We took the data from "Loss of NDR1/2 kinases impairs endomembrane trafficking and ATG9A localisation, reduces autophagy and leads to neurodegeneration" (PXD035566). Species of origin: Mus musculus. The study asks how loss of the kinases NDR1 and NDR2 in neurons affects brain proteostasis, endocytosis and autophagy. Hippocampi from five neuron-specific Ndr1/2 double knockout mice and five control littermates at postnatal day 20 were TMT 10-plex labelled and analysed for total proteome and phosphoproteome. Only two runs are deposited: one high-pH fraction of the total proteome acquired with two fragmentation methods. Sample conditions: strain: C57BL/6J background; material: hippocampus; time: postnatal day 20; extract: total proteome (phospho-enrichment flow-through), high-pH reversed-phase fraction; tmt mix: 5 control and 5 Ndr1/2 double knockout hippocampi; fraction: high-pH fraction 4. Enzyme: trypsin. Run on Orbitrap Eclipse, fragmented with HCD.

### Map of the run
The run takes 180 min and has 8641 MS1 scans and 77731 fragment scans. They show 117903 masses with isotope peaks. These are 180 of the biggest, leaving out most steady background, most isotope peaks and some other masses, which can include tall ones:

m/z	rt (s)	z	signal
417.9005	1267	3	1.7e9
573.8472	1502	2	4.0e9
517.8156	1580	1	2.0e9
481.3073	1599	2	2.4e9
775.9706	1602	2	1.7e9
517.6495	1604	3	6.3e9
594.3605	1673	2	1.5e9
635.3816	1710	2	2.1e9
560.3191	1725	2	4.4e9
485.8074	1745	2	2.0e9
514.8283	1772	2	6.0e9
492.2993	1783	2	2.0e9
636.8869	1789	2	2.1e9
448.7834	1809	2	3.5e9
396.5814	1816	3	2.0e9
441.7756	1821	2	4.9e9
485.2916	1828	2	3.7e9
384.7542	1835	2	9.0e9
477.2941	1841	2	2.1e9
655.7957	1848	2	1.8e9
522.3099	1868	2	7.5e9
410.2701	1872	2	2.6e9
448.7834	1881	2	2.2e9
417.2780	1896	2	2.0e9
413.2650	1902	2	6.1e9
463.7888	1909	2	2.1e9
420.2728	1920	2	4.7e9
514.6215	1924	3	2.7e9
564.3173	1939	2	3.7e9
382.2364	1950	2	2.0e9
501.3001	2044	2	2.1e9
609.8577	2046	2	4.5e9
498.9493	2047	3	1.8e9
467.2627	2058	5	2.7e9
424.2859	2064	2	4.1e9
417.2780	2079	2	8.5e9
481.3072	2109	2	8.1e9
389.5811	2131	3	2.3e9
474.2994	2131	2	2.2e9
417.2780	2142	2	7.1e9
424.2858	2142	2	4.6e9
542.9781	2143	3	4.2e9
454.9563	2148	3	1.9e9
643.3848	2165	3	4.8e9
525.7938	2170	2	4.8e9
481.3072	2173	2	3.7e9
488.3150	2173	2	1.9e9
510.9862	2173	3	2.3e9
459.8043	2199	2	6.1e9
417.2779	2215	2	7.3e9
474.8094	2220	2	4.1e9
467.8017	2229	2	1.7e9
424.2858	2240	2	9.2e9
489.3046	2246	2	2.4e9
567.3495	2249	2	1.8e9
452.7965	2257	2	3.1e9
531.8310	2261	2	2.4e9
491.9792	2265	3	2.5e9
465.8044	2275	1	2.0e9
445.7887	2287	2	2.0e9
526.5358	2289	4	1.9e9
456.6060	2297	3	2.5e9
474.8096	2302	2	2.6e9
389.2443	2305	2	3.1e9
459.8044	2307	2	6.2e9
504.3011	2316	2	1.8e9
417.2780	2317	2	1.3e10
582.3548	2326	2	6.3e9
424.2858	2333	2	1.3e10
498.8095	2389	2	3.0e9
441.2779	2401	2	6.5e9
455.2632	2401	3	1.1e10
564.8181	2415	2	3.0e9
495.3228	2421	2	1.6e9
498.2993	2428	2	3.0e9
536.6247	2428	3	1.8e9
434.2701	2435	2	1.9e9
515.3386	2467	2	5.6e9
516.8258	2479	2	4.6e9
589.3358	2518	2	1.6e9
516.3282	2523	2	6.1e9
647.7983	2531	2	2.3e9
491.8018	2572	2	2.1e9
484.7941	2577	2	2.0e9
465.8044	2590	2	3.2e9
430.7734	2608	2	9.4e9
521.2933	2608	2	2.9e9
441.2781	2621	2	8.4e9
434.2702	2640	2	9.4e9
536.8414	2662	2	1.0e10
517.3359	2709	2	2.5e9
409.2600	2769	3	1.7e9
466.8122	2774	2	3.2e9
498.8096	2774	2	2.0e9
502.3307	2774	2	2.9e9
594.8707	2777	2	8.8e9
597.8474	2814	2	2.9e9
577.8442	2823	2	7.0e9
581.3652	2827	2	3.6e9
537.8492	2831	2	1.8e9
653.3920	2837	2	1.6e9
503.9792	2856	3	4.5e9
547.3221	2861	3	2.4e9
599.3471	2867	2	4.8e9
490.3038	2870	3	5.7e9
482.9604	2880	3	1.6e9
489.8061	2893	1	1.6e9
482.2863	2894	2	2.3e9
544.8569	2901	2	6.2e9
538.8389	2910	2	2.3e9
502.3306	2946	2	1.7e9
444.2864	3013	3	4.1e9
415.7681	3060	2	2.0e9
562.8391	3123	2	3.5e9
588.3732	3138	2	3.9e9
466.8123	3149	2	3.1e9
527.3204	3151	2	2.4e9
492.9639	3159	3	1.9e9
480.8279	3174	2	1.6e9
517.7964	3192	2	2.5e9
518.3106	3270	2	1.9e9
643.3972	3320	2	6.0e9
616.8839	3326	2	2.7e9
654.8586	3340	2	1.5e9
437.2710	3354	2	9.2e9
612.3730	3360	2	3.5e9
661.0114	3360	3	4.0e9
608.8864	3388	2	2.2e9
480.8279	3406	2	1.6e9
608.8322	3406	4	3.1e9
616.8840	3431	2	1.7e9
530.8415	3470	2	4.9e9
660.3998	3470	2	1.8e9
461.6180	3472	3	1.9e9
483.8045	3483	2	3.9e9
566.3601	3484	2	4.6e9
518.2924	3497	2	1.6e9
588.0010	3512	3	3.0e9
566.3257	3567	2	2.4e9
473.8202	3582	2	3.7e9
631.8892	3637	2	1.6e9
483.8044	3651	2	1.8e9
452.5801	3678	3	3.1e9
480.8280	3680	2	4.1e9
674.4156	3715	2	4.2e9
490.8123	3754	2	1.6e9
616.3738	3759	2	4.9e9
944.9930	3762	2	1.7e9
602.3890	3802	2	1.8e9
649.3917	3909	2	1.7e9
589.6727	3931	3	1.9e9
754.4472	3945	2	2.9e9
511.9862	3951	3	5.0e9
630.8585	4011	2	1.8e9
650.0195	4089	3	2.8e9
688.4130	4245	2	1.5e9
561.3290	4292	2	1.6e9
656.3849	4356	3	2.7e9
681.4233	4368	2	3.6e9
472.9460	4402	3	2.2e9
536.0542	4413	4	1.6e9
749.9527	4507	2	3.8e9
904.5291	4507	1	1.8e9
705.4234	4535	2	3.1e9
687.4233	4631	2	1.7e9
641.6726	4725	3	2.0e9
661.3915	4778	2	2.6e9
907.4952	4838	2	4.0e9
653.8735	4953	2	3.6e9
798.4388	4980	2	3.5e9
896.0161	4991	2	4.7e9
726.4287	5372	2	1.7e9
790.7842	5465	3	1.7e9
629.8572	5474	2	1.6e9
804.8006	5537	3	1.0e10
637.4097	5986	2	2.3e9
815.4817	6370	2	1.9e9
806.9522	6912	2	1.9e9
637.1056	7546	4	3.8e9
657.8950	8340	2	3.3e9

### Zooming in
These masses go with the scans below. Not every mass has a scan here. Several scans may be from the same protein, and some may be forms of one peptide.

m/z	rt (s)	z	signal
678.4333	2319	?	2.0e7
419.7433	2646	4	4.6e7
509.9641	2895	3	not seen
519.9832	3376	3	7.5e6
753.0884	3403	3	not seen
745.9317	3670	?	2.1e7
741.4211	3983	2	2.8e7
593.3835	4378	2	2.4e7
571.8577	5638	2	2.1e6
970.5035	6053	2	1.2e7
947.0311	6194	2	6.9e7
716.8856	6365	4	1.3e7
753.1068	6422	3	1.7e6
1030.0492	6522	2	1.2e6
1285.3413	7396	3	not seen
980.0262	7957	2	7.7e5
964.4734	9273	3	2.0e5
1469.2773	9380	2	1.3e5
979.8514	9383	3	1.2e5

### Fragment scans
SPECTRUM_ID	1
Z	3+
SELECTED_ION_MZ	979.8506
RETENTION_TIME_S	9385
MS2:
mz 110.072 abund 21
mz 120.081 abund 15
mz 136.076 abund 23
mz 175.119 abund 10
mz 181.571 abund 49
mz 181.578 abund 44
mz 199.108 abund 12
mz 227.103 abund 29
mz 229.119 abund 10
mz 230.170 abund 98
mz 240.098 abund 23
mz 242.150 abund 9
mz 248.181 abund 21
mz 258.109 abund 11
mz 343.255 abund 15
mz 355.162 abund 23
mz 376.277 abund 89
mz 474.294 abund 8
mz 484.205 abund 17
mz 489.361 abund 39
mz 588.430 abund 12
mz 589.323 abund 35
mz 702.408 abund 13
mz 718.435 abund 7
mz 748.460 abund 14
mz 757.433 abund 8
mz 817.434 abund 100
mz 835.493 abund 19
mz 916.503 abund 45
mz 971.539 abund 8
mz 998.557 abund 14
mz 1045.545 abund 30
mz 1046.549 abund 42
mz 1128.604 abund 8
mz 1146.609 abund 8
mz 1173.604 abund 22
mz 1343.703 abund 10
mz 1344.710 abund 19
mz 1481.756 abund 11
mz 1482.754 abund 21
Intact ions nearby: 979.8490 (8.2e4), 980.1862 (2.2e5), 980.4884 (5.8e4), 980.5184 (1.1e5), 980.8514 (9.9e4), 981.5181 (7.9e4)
Labelled peaks: {"376.277": "y1 +K(+229.16)", "489.361": "y2 +I", "588.430": "y3 +V", "748.460": "y4 +C(+57.02)", "835.493": "y5 +S", "998.557": "y6 +Y", "1481.756": "y10", "343.255": "b1 +(+229.16)-L", "474.294": "b2 +M", "589.323": "b3 +D", "702.408": "b4 +L", "817.434": "b5 +D", "916.503": "b6 +V", "1045.545": "b7 +E", "1173.604": "b8 +Q", "1343.703": "b10 +LG", "199.108": "internal PE-28", "227.103": "internal PE", "229.119": "internal DL", "240.098": "internal EQ-18", "242.150": "internal QL", "258.109": "internal EQ", "355.162": "internal PEQ", "484.205": "internal PEQE", "136.076": "Y immonium", "230.170": "whole tag"}
Proposed sequence: (+229.16)-LMDLDVEQLGIPEQEYSC(+57.02)VIK(+229.16)
ID confidence: 99%
From: Proliferating cell nuclear antigen (Pcna, P17918)

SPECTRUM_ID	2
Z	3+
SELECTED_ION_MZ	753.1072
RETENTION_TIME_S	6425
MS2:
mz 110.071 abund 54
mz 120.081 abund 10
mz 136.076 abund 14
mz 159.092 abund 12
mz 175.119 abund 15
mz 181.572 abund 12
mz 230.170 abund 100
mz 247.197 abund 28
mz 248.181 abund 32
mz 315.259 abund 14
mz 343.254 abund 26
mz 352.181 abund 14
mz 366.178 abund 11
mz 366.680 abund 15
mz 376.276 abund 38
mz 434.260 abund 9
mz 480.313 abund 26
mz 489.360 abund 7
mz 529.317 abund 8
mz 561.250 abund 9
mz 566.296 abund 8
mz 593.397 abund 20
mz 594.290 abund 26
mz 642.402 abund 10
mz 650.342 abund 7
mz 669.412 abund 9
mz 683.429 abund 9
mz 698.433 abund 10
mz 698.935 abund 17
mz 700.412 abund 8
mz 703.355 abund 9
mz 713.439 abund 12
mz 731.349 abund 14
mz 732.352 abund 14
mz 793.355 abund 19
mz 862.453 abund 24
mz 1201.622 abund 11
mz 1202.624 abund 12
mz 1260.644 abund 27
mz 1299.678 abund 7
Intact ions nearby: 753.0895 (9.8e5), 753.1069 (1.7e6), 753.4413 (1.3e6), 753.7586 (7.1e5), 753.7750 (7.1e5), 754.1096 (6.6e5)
Labelled peaks: {"376.276": "y1 +K(+229.16)", "862.453": "y5", "343.254": "b1 +(+229.16)-I", "529.317": "b3 +EG", "642.402": "b4 +L", "713.439": "b5 +A", "698.433": "b9^2+", "315.259": "a1", "230.170": "whole tag", "698.935": "b9^2+ 13C"}
Proposed sequence: (+229.16)-IEGLAPK(+229.16)LDPEEMK(+229.16)
ID confidence: 90%
From: Mitochondrial import receptor subunit TOM5 homolog (Tomm5, B1AXP6)

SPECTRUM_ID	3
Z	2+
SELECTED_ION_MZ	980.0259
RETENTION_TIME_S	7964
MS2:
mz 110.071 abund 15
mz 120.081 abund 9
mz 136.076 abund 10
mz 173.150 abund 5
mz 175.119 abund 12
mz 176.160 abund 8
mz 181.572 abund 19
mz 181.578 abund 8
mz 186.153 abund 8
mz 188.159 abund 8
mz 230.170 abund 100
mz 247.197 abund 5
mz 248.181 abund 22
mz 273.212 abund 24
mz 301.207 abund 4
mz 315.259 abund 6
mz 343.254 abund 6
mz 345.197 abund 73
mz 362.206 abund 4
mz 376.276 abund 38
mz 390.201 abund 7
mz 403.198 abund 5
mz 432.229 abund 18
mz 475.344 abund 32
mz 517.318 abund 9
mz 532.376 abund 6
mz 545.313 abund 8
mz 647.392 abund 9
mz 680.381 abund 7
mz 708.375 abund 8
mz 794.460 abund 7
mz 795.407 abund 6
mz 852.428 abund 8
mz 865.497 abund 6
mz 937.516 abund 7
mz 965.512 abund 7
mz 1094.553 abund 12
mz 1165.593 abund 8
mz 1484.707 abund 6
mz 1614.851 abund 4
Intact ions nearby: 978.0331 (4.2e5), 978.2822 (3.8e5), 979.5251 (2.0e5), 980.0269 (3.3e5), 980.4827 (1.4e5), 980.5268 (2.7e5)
Labelled peaks: {"376.276": "y1 +K(+229.16)", "475.344": "y2 +V", "647.392": "y4 +GD", "794.460": "y5 +F", "865.497": "y6 +A", "1614.851": "y13", "345.197": "b1 +(+229.16)-N(+0.98)", "432.229": "b2 +S", "545.313": "b3 +I", "708.375": "b4 +Y", "795.407": "b5 +S", "852.428": "b6 +G", "965.512": "b7 +L", "1094.553": "b8 +E", "1165.593": "b9 +A", "1484.707": "b12 +FGD", "517.318": "a3", "680.381": "a4", "937.516": "a7", "120.081": "F immonium", "136.076": "Y immonium", "230.170": "whole tag"}
Proposed sequence: (+229.16)-N(+0.98)SIYSGLEAFGDVK(+229.16)
ID confidence: 99%
From: Hydroxymethylglutaryl-CoA synthase, cytoplasmic (Hmgcs1, Q8JZK9)

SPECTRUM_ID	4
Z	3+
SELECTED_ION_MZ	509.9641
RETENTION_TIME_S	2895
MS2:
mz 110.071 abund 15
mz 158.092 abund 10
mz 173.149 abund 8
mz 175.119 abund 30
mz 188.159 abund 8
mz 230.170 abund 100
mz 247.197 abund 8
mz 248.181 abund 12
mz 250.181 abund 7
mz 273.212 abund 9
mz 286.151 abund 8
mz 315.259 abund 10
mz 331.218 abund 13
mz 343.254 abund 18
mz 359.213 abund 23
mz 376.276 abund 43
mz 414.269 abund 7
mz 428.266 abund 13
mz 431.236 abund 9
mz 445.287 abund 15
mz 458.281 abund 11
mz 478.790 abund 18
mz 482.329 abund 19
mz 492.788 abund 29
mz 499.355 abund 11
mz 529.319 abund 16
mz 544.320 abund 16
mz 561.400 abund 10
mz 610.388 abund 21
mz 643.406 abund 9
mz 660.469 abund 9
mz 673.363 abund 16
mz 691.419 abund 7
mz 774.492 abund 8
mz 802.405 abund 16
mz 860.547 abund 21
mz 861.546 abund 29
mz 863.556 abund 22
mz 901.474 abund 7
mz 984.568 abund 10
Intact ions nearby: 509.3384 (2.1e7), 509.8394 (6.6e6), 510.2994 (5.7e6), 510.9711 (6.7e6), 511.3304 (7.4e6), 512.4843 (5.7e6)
Labelled peaks: {"175.119": "y1 +R", "431.236": "y3 +QQ", "544.320": "y4 +L", "673.363": "y5 +E", "802.405": "y6 +E", "901.474": "y7 +V", "343.254": "b1 +(+229.16)-L", "499.355": "b2 +R", "250.181": "b2^2+", "428.266": "b5^2+ +QVE", "984.568": "b6 +E", "492.788": "b6^2+", "158.092": "y1-17", "286.151": "y2-17", "482.329": "b2-17", "610.388": "b3-17", "315.259": "a1", "230.170": "whole tag"}
Proposed sequence: (+229.16)-LRQVEELQQR
ID confidence: 99%
From: Partner of Y14 and mago (Pym1, Q8CHP5)

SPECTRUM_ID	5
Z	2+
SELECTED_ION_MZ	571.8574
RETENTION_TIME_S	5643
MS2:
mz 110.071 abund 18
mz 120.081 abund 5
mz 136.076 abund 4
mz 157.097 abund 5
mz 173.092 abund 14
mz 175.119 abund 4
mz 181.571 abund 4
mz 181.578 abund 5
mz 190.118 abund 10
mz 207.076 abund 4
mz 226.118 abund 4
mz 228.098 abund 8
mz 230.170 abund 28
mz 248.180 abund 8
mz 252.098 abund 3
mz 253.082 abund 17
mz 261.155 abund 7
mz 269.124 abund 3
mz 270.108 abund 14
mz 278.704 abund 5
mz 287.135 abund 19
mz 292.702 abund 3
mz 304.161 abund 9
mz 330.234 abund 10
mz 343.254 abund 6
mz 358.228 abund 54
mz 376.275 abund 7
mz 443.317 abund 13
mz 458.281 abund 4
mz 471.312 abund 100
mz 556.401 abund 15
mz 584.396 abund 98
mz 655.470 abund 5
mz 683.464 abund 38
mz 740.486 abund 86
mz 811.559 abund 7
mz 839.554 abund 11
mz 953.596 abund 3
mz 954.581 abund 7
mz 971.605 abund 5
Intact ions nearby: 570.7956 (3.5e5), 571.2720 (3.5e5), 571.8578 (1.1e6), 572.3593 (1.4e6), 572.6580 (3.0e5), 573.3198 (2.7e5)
Labelled peaks: {"175.119": "y1 +R", "304.161": "y2 +E", "343.254": "b1 +(+229.16)-L", "584.396": "b4 +AAV", "683.464": "b5 +V", "740.486": "b6 +G", "839.554": "b7 +V", "287.135": "y2-17", "556.401": "a4", "655.470": "a5", "811.559": "a7", "157.097": "internal VG", "230.170": "whole tag"}
Proposed sequence: (+229.16)-LAAVVGVER
ID confidence: 70%
Alternatives: (+229.16)-LQLVSPTR - 5%
Another sequence also explains some of the peaks.
From: U3 small nucleolar RNA-associated protein 25 homolog (Utp25, Q8BTT6), if the peptide is right

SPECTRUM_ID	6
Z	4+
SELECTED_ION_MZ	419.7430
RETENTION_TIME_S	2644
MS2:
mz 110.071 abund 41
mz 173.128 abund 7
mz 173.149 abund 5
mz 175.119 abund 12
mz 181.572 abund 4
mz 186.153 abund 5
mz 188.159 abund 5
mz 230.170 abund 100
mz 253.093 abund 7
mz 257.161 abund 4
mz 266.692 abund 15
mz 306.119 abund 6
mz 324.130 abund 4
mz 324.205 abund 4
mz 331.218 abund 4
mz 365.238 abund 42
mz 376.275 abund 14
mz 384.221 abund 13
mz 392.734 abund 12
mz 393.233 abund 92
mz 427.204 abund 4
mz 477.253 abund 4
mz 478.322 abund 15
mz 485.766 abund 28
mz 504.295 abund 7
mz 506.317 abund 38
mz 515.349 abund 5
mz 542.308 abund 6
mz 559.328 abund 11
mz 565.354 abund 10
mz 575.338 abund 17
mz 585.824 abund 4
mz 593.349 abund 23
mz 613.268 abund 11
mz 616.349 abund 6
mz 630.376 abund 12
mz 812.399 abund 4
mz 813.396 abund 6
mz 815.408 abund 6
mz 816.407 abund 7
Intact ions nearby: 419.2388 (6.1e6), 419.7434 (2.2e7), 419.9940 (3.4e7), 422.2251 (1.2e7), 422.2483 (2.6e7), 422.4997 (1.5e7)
Labelled peaks: {"376.275": "y1 +K(+229.16)", "266.692": "y2^2+ +R", "324.205": "y3^2+ +D", "392.734": "y4^2+ +H", "485.766": "y6^2+ +GE", "542.308": "y7^2+ +L", "585.824": "y8^2+ +S", "393.233": "b1 +(+229.16)-Y", "506.317": "b2 +L", "593.349": "b3 +S", "515.349": "y2-17", "630.376": "y3-17", "384.221": "y4-17^2+", "477.253": "y6-17^2+", "575.338": "b3-18", "365.238": "a1", "478.322": "a2", "565.354": "a3", "253.093": "internal HD", "306.119": "internal GEH-18", "324.130": "internal GEH", "110.071": "H immonium", "230.170": "whole tag"}
Proposed sequence: (+229.16)-YLSLGEHDRK(+229.16)
ID confidence: 99%
From: MAP kinase-activating death domain protein (Madd, Q80U28)

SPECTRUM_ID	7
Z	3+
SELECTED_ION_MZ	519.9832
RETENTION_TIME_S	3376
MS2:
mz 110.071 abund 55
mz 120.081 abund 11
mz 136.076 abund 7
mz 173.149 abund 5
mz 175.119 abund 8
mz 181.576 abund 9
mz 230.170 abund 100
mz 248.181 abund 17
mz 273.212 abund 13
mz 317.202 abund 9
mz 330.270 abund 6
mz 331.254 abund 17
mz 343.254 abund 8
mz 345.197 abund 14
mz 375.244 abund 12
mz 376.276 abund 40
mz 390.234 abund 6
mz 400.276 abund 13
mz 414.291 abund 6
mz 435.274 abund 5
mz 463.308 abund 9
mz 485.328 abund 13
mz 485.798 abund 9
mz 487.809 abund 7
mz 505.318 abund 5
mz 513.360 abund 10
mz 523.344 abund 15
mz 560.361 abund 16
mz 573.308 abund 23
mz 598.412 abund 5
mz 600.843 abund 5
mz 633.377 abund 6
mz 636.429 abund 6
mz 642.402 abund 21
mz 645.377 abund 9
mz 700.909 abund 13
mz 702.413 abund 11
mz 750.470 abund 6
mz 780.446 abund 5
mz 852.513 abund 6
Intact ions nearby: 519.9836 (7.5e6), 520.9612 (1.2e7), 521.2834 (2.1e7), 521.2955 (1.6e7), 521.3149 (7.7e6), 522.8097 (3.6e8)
Labelled peaks: {"376.276": "y1 +K(+229.16)", "463.308": "y2 +S", "560.361": "y3 +P", "343.254": "b1 +(+229.16)-L", "414.291": "b2 +A", "485.328": "b3 +A", "598.412": "b4 +L", "435.274": "b6^2+ +RD", "852.513": "b6-17", "230.170": "whole tag"}
Proposed sequence: (+229.16)-LAALRDEPSK(+229.16)
ID confidence: 99%
From: Liprin-alpha 1 (Ppfia1, B8QI33)

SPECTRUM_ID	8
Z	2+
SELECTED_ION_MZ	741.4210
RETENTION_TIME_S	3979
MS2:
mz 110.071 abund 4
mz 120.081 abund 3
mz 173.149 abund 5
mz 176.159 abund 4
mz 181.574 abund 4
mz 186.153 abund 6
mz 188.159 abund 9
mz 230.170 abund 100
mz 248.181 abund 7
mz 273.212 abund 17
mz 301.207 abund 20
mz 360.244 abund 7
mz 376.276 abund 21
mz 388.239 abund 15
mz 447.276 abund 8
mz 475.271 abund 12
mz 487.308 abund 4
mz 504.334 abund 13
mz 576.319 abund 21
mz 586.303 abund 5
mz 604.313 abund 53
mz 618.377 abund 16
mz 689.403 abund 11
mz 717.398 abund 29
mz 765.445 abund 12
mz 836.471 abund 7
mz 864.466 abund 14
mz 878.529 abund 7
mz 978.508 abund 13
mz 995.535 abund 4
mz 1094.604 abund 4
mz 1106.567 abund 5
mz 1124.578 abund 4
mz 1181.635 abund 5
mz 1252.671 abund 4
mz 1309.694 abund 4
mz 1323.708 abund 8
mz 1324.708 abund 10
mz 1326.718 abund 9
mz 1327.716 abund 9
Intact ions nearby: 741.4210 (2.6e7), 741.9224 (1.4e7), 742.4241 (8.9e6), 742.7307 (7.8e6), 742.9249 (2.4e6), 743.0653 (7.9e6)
Labelled peaks: {"376.276": "y1 +K(+229.16)", "504.334": "y2 +Q", "618.377": "y3 +N", "765.445": "y4 +F", "878.529": "y5 +L", "1094.604": "y7 +SE", "1181.635": "y8 +S", "301.207": "b1 +(+229.16)-A", "388.239": "b2 +S", "475.271": "b3 +S", "604.313": "b4 +E", "717.398": "b5 +L", "864.466": "b6 +F", "978.508": "b7 +N", "1106.567": "b8 +Q", "487.308": "y2-17", "586.303": "b4-18", "273.212": "a1", "360.244": "a2", "447.276": "a3", "576.319": "a4", "689.403": "a5", "836.471": "a6", "120.081": "F immonium", "230.170": "whole tag"}
Proposed sequence: (+229.16)-ASSELFNQK(+229.16)
ID confidence: 99%
From: Hydroxymethylglutaryl-CoA synthase, cytoplasmic (Hmgcs1, Q8JZK9)

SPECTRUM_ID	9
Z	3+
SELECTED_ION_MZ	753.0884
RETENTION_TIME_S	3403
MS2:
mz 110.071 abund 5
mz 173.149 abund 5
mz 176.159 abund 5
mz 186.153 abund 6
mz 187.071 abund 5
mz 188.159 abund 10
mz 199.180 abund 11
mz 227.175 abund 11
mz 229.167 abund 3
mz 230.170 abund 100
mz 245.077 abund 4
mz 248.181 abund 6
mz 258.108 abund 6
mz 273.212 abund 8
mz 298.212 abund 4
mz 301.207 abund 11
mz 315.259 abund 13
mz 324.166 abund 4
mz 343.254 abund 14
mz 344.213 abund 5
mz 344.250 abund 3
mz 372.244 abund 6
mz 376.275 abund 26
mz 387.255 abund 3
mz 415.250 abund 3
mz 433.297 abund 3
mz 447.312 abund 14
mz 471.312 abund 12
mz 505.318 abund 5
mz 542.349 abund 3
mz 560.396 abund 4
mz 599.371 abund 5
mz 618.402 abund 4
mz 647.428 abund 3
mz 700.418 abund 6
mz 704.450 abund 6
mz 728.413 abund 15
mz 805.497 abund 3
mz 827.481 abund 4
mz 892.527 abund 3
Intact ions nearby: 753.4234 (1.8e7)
Labelled peaks: {"376.275": "y1 +K(+229.16)", "505.318": "y2 +E", "618.402": "y3 +L", "343.254": "b1 +(+229.16)-I", "471.312": "b2 +Q", "542.349": "b3 +A", "599.371": "b4 +G", "728.413": "b5 +E", "827.481": "b6 +V", "315.259": "a1", "700.418": "a5", "258.108": "internal AGE", "230.170": "whole tag"}
Proposed sequence: (+229.16)-IQAGEVSQPSREQLEK(+229.16)
ID confidence: 99%
From: Partner of Y14 and mago (Pym1, Q8CHP5)

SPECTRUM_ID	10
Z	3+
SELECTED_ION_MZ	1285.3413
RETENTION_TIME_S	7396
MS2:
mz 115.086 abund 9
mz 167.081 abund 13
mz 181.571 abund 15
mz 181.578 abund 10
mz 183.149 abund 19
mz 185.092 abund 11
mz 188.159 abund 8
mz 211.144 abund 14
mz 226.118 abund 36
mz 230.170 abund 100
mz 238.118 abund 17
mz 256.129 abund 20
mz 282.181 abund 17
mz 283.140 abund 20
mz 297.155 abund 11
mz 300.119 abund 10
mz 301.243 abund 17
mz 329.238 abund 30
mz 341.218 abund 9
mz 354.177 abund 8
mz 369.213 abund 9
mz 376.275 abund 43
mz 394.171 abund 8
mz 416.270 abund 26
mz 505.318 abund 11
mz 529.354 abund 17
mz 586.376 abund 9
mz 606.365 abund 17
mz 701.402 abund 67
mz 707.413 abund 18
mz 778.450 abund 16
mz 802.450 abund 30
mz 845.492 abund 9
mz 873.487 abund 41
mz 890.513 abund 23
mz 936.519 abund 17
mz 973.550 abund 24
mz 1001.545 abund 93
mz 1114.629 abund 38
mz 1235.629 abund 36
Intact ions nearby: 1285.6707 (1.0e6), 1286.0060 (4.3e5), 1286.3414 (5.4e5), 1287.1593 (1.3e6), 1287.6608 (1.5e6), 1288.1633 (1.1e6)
Labelled peaks: {"376.275": "y1 +K(+229.16)", "505.318": "y2 +E", "606.365": "y3 +T", "707.413": "y4 +T", "778.450": "y5 +A", "936.519": "y7 +SA", "1235.629": "y10 +PSD", "329.238": "b1 +(+229.16)-V", "416.270": "b2 +S", "529.354": "b3 +L", "586.376": "b4 +G", "701.402": "b5 +D", "802.450": "b6 +T", "873.487": "b7 +A", "1001.545": "b8 +Q", "1114.629": "b9 +I", "301.243": "a1", "845.492": "a7", "973.550": "a8", "167.081": "internal PS-18", "183.149": "internal IP-28", "185.092": "internal PS", "211.144": "internal IP", "226.118": "internal PQ", "238.118": "internal PSA-18", "256.129": "internal PSA", "282.181": "internal PLA", "283.140": "internal QGP", "297.155": "internal PQA", "300.119": "internal SDP", "354.177": "internal GPQA", "369.213": "internal IPSA", "230.170": "whole tag"}
Proposed sequence: (+229.16)-VSLGDTAQIPSALQGPQATPLAASDPSDSAATTEK(+229.16)
ID confidence: 90%
From: Partner of Y14 and mago (Pym1, Q8CHP5)

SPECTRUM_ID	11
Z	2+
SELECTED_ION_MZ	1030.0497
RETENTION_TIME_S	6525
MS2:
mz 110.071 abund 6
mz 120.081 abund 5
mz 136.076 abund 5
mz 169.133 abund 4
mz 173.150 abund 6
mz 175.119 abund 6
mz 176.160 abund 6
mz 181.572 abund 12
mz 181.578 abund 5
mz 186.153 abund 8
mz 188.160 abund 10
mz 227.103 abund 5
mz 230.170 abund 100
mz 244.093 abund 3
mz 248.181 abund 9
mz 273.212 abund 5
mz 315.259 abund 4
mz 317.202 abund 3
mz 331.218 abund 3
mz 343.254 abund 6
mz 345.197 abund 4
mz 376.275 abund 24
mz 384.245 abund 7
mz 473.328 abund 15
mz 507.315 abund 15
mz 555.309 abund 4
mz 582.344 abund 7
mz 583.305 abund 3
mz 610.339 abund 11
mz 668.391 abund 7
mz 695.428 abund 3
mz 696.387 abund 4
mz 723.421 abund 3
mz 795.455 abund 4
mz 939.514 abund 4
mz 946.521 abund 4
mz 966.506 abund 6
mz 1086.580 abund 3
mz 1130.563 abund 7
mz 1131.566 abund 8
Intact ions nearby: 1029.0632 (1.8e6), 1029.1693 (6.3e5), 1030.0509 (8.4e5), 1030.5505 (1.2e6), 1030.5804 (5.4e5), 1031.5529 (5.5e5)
Labelled peaks: {"376.275": "y1 +K(+229.16)", "507.315": "y2 +M", "946.521": "y6", "384.245": "b2 +(+229.16)-PG", "610.339": "b4 +PE", "723.421": "b5 +L", "966.506": "b8 +GGE", "582.344": "a4", "695.428": "a5", "244.093": "internal GGE", "120.081": "F immonium", "230.170": "whole tag"}
Proposed sequence: (+229.16)-PGPELGGEFPVQDMK(+229.16)
ID confidence: 99%
From: MAP kinase-activating death domain protein (Madd, Q80U28)

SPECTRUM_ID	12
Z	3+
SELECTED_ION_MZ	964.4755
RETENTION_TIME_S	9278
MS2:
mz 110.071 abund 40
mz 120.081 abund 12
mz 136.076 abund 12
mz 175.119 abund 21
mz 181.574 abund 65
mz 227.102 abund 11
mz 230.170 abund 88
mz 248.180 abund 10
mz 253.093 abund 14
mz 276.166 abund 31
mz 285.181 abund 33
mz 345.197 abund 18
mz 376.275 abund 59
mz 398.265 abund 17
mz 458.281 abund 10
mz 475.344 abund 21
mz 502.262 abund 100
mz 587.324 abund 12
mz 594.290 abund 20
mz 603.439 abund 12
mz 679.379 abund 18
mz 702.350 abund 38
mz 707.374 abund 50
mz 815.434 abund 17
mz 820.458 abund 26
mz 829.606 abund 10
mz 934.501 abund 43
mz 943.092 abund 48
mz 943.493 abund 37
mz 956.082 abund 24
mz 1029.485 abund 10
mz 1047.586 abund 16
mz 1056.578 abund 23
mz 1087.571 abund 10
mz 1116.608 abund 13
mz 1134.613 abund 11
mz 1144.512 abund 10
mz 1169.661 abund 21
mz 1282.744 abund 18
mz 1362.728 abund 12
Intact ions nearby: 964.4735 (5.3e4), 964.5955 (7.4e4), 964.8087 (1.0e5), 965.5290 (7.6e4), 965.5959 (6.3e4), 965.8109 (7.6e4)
Labelled peaks: {"175.119": "y1 +R", "276.166": "y2 +T", "502.262": "y4 +PE", "594.290": "b3 +(+229.16)-FC(+57.02)G", "707.374": "b4 +I", "820.458": "b5 +I", "934.501": "b6 +N", "1047.586": "b7 +I", "1134.613": "b8 +S", "1362.728": "b10 +VE", "1029.485": "y9-64", "1144.512": "y10-64", "1116.608": "b8-18", "679.379": "a4", "110.071": "H immonium", "120.081": "F immonium", "230.170": "whole tag"}
Proposed sequence: (+229.16)-FC(+57.02)GIINISVEALHDVM(+15.99)TEDPETR
ID confidence: 90%
From: Importin-11 (Ipo11, Q8K2V6)

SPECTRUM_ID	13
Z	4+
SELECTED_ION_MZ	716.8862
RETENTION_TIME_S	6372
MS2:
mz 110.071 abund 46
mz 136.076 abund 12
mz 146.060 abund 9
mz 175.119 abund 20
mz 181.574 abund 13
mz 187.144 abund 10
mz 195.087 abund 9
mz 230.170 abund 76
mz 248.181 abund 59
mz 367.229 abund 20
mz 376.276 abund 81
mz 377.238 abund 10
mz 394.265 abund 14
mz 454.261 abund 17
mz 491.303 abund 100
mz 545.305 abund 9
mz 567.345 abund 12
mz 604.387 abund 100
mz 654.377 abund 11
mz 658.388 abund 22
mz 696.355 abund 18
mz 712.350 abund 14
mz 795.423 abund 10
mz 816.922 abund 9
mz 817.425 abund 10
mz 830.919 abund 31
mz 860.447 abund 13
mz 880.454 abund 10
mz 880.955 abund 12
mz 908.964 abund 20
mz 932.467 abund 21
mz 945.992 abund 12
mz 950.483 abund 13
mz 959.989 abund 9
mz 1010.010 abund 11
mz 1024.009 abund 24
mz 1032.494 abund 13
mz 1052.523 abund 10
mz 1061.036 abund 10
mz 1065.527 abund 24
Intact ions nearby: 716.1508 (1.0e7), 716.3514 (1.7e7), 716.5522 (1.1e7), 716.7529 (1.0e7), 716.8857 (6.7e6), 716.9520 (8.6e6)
Labelled peaks: {"376.276": "y1 +K(+229.16)", "491.303": "y2 +D", "604.387": "y3 +I", "367.229": "b1 +(+229.16)-H", "454.261": "b2 +S", "567.345": "b3 +L", "654.377": "b4 +S", "932.467": "b6 +YD", "830.919": "b12^2+", "880.454": "b13^2+ +V", "908.964": "b14^2+ +G", "1024.009": "b16^2+ +TE", "950.483": "b15-18^2+", "1065.527": "b17-18^2+", "110.071": "H immonium", "136.076": "Y immonium", "230.170": "whole tag", "880.955": "b13^2+ 13C"}
Proposed sequence: (+229.16)-HSLSYDC(+57.02)IGRLEVGTETIIDK(+229.16)
ID confidence: 99%
From: Hydroxymethylglutaryl-CoA synthase, cytoplasmic (Hmgcs1, Q8JZK9)

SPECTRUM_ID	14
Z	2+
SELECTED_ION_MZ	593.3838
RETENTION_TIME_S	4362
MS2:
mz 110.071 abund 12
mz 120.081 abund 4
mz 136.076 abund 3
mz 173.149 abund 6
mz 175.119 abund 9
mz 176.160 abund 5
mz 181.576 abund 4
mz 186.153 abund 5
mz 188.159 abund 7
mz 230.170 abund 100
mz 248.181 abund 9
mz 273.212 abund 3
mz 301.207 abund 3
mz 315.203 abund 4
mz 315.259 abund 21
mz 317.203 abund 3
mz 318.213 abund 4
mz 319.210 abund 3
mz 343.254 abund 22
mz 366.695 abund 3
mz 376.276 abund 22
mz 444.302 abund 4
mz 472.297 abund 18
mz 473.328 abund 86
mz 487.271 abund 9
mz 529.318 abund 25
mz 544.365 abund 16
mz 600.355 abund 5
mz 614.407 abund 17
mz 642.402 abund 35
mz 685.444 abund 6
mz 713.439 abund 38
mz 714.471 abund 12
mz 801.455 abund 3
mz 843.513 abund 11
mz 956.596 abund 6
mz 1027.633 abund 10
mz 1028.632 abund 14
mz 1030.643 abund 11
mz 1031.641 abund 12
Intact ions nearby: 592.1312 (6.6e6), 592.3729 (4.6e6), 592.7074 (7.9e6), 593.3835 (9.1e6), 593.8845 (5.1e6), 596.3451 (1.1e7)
Compared with scan 2, this peptide measures about 1071.55 Da lighter. Shared peaks include that scan's b1, b3, b4, b5 and y1.
Labelled peaks: {"376.276": "y1 +K(+229.16)", "473.328": "y2 +P", "544.365": "y3 +A", "714.471": "y5 +GL", "843.513": "y6 +E", "343.254": "b1 +(+229.16)-I", "472.297": "b2 +E", "529.318": "b3 +G", "642.402": "b4 +L", "713.439": "b5 +A", "315.259": "a1", "444.302": "a2", "614.407": "a4", "685.444": "a5", "230.170": "whole tag"}
Proposed sequence: (+229.16)-IEGLAPK(+229.16)
ID confidence: 99%
From: Mitochondrial import receptor subunit TOM5 homolog (Tomm5, B1AXP6) (or a close relative)

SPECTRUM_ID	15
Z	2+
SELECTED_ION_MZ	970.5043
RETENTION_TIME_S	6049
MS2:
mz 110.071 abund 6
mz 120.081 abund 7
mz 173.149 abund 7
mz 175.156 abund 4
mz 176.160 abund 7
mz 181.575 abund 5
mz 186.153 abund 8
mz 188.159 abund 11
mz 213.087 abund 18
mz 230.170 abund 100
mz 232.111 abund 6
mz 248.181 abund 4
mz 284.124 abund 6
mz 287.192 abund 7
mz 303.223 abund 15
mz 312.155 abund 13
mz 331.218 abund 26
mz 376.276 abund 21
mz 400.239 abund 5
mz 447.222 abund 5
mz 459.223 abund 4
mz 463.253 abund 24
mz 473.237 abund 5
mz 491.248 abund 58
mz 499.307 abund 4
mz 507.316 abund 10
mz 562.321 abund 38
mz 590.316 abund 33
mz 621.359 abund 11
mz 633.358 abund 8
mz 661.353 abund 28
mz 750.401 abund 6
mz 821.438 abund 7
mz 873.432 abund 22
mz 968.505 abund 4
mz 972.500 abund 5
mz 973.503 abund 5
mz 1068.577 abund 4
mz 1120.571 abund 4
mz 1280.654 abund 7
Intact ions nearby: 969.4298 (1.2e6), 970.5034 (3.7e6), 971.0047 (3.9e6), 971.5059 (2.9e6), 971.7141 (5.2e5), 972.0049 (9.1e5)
Labelled peaks: {"376.276": "y1 +K(+229.16)", "507.316": "y2 +M", "621.359": "y3 +N", "750.401": "y4 +E", "821.438": "y5 +A", "968.505": "y6 +F", "331.218": "b1 +(+229.16)-T", "491.248": "b2 +C(+57.02)", "590.316": "b3 +V", "661.353": "b4 +A", "873.432": "b6 +PD", "972.500": "b7 +V", "473.237": "b2-18", "303.223": "a1", "463.253": "a2", "562.321": "a3", "633.358": "a4", "213.087": "internal PD", "284.124": "internal APD", "312.155": "internal PDV", "447.222": "internal VFAE", "459.223": "internal PDVF", "120.081": "F immonium", "230.170": "whole tag", "973.503": "b7 13C"}
Proposed sequence: (+229.16)-TC(+57.02)VAPDVFAENMK(+229.16)
ID confidence: 99%
From: Hydroxymethylglutaryl-CoA synthase, cytoplasmic (Hmgcs1, Q8JZK9)

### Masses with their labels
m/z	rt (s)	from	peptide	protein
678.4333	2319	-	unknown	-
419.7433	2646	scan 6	(+229.16)-YLSLGEHDRK(+229.16)	Madd
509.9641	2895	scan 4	(+229.16)-LRQVEELQQR	Pym1
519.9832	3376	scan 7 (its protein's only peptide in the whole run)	(+229.16)-LAALRDEPSK(+229.16)	Ppfia1 (rests on one peptide)
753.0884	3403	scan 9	(+229.16)-IQAGEVSQPSREQLEK(+229.16)	Pym1
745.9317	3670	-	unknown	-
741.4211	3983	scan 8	(+229.16)-ASSELFNQK(+229.16)	Hmgcs1
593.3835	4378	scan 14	(+229.16)-IEGLAPK(+229.16)	Tomm5 (or a close relative)
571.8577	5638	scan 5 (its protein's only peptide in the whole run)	(+229.16)-LAAVVGVER (uncertain)	Utp25, if the peptide is right (rests on one peptide)
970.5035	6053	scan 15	(+229.16)-TC(+57.02)VAPDVFAENMK(+229.16)	Hmgcs1
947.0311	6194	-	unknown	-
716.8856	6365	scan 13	(+229.16)-HSLSYDC(+57.02)IGRLEVGTETIIDK(+229.16)	Hmgcs1
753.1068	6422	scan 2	(+229.16)-IEGLAPK(+229.16)LDPEEMK(+229.16)	Tomm5
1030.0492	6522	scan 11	(+229.16)-PGPELGGEFPVQDMK(+229.16)	Madd
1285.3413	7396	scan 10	(+229.16)-VSLGDTAQIPSALQGPQATPLAASDPSDSAATTEK(+229.16)	Pym1
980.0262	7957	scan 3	(+229.16)-N(+0.98)SIYSGLEAFGDVK(+229.16)	Hmgcs1
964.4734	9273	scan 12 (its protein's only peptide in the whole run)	(+229.16)-FC(+57.02)GIINISVEALHDVM(+15.99)TEDPETR	Ipo11 (rests on one peptide)
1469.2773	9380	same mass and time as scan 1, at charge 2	(+229.16)-LMDLDVEQLGIPEQEYSC(+57.02)VIK(+229.16)	Pcna
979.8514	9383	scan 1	(+229.16)-LMDLDVEQLGIPEQEYSC(+57.02)VIK(+229.16)	Pcna

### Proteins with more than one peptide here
- Scans 2 and 14: 2 peptides of Mitochondrial import receptor subunit TOM5 homolog (Tomm5, B1AXP6). These scans cover residues 4-17 of its 51 residues. 1 of the peptides could also come from a close relative.
- Scans 3, 8, 13 and 15: 4 peptides of Hydroxymethylglutaryl-CoA synthase, cytoplasmic (Hmgcs1, Q8JZK9). These scans cover residues 80-100, 292-305, 322-330 and 416-428 of its 520 residues.
- Scans 4, 9 and 10: 3 peptides of Partner of Y14 and mago (Pym1, Q8CHP5). These scans cover residues 115-149 and 160-185 of its 203 residues.
- Scans 6 and 11: 2 peptides of MAP kinase-activating death domain protein (Madd, Q80U28). These scans cover residues 1348-1357 and 1534-1548 of its 1577 residues.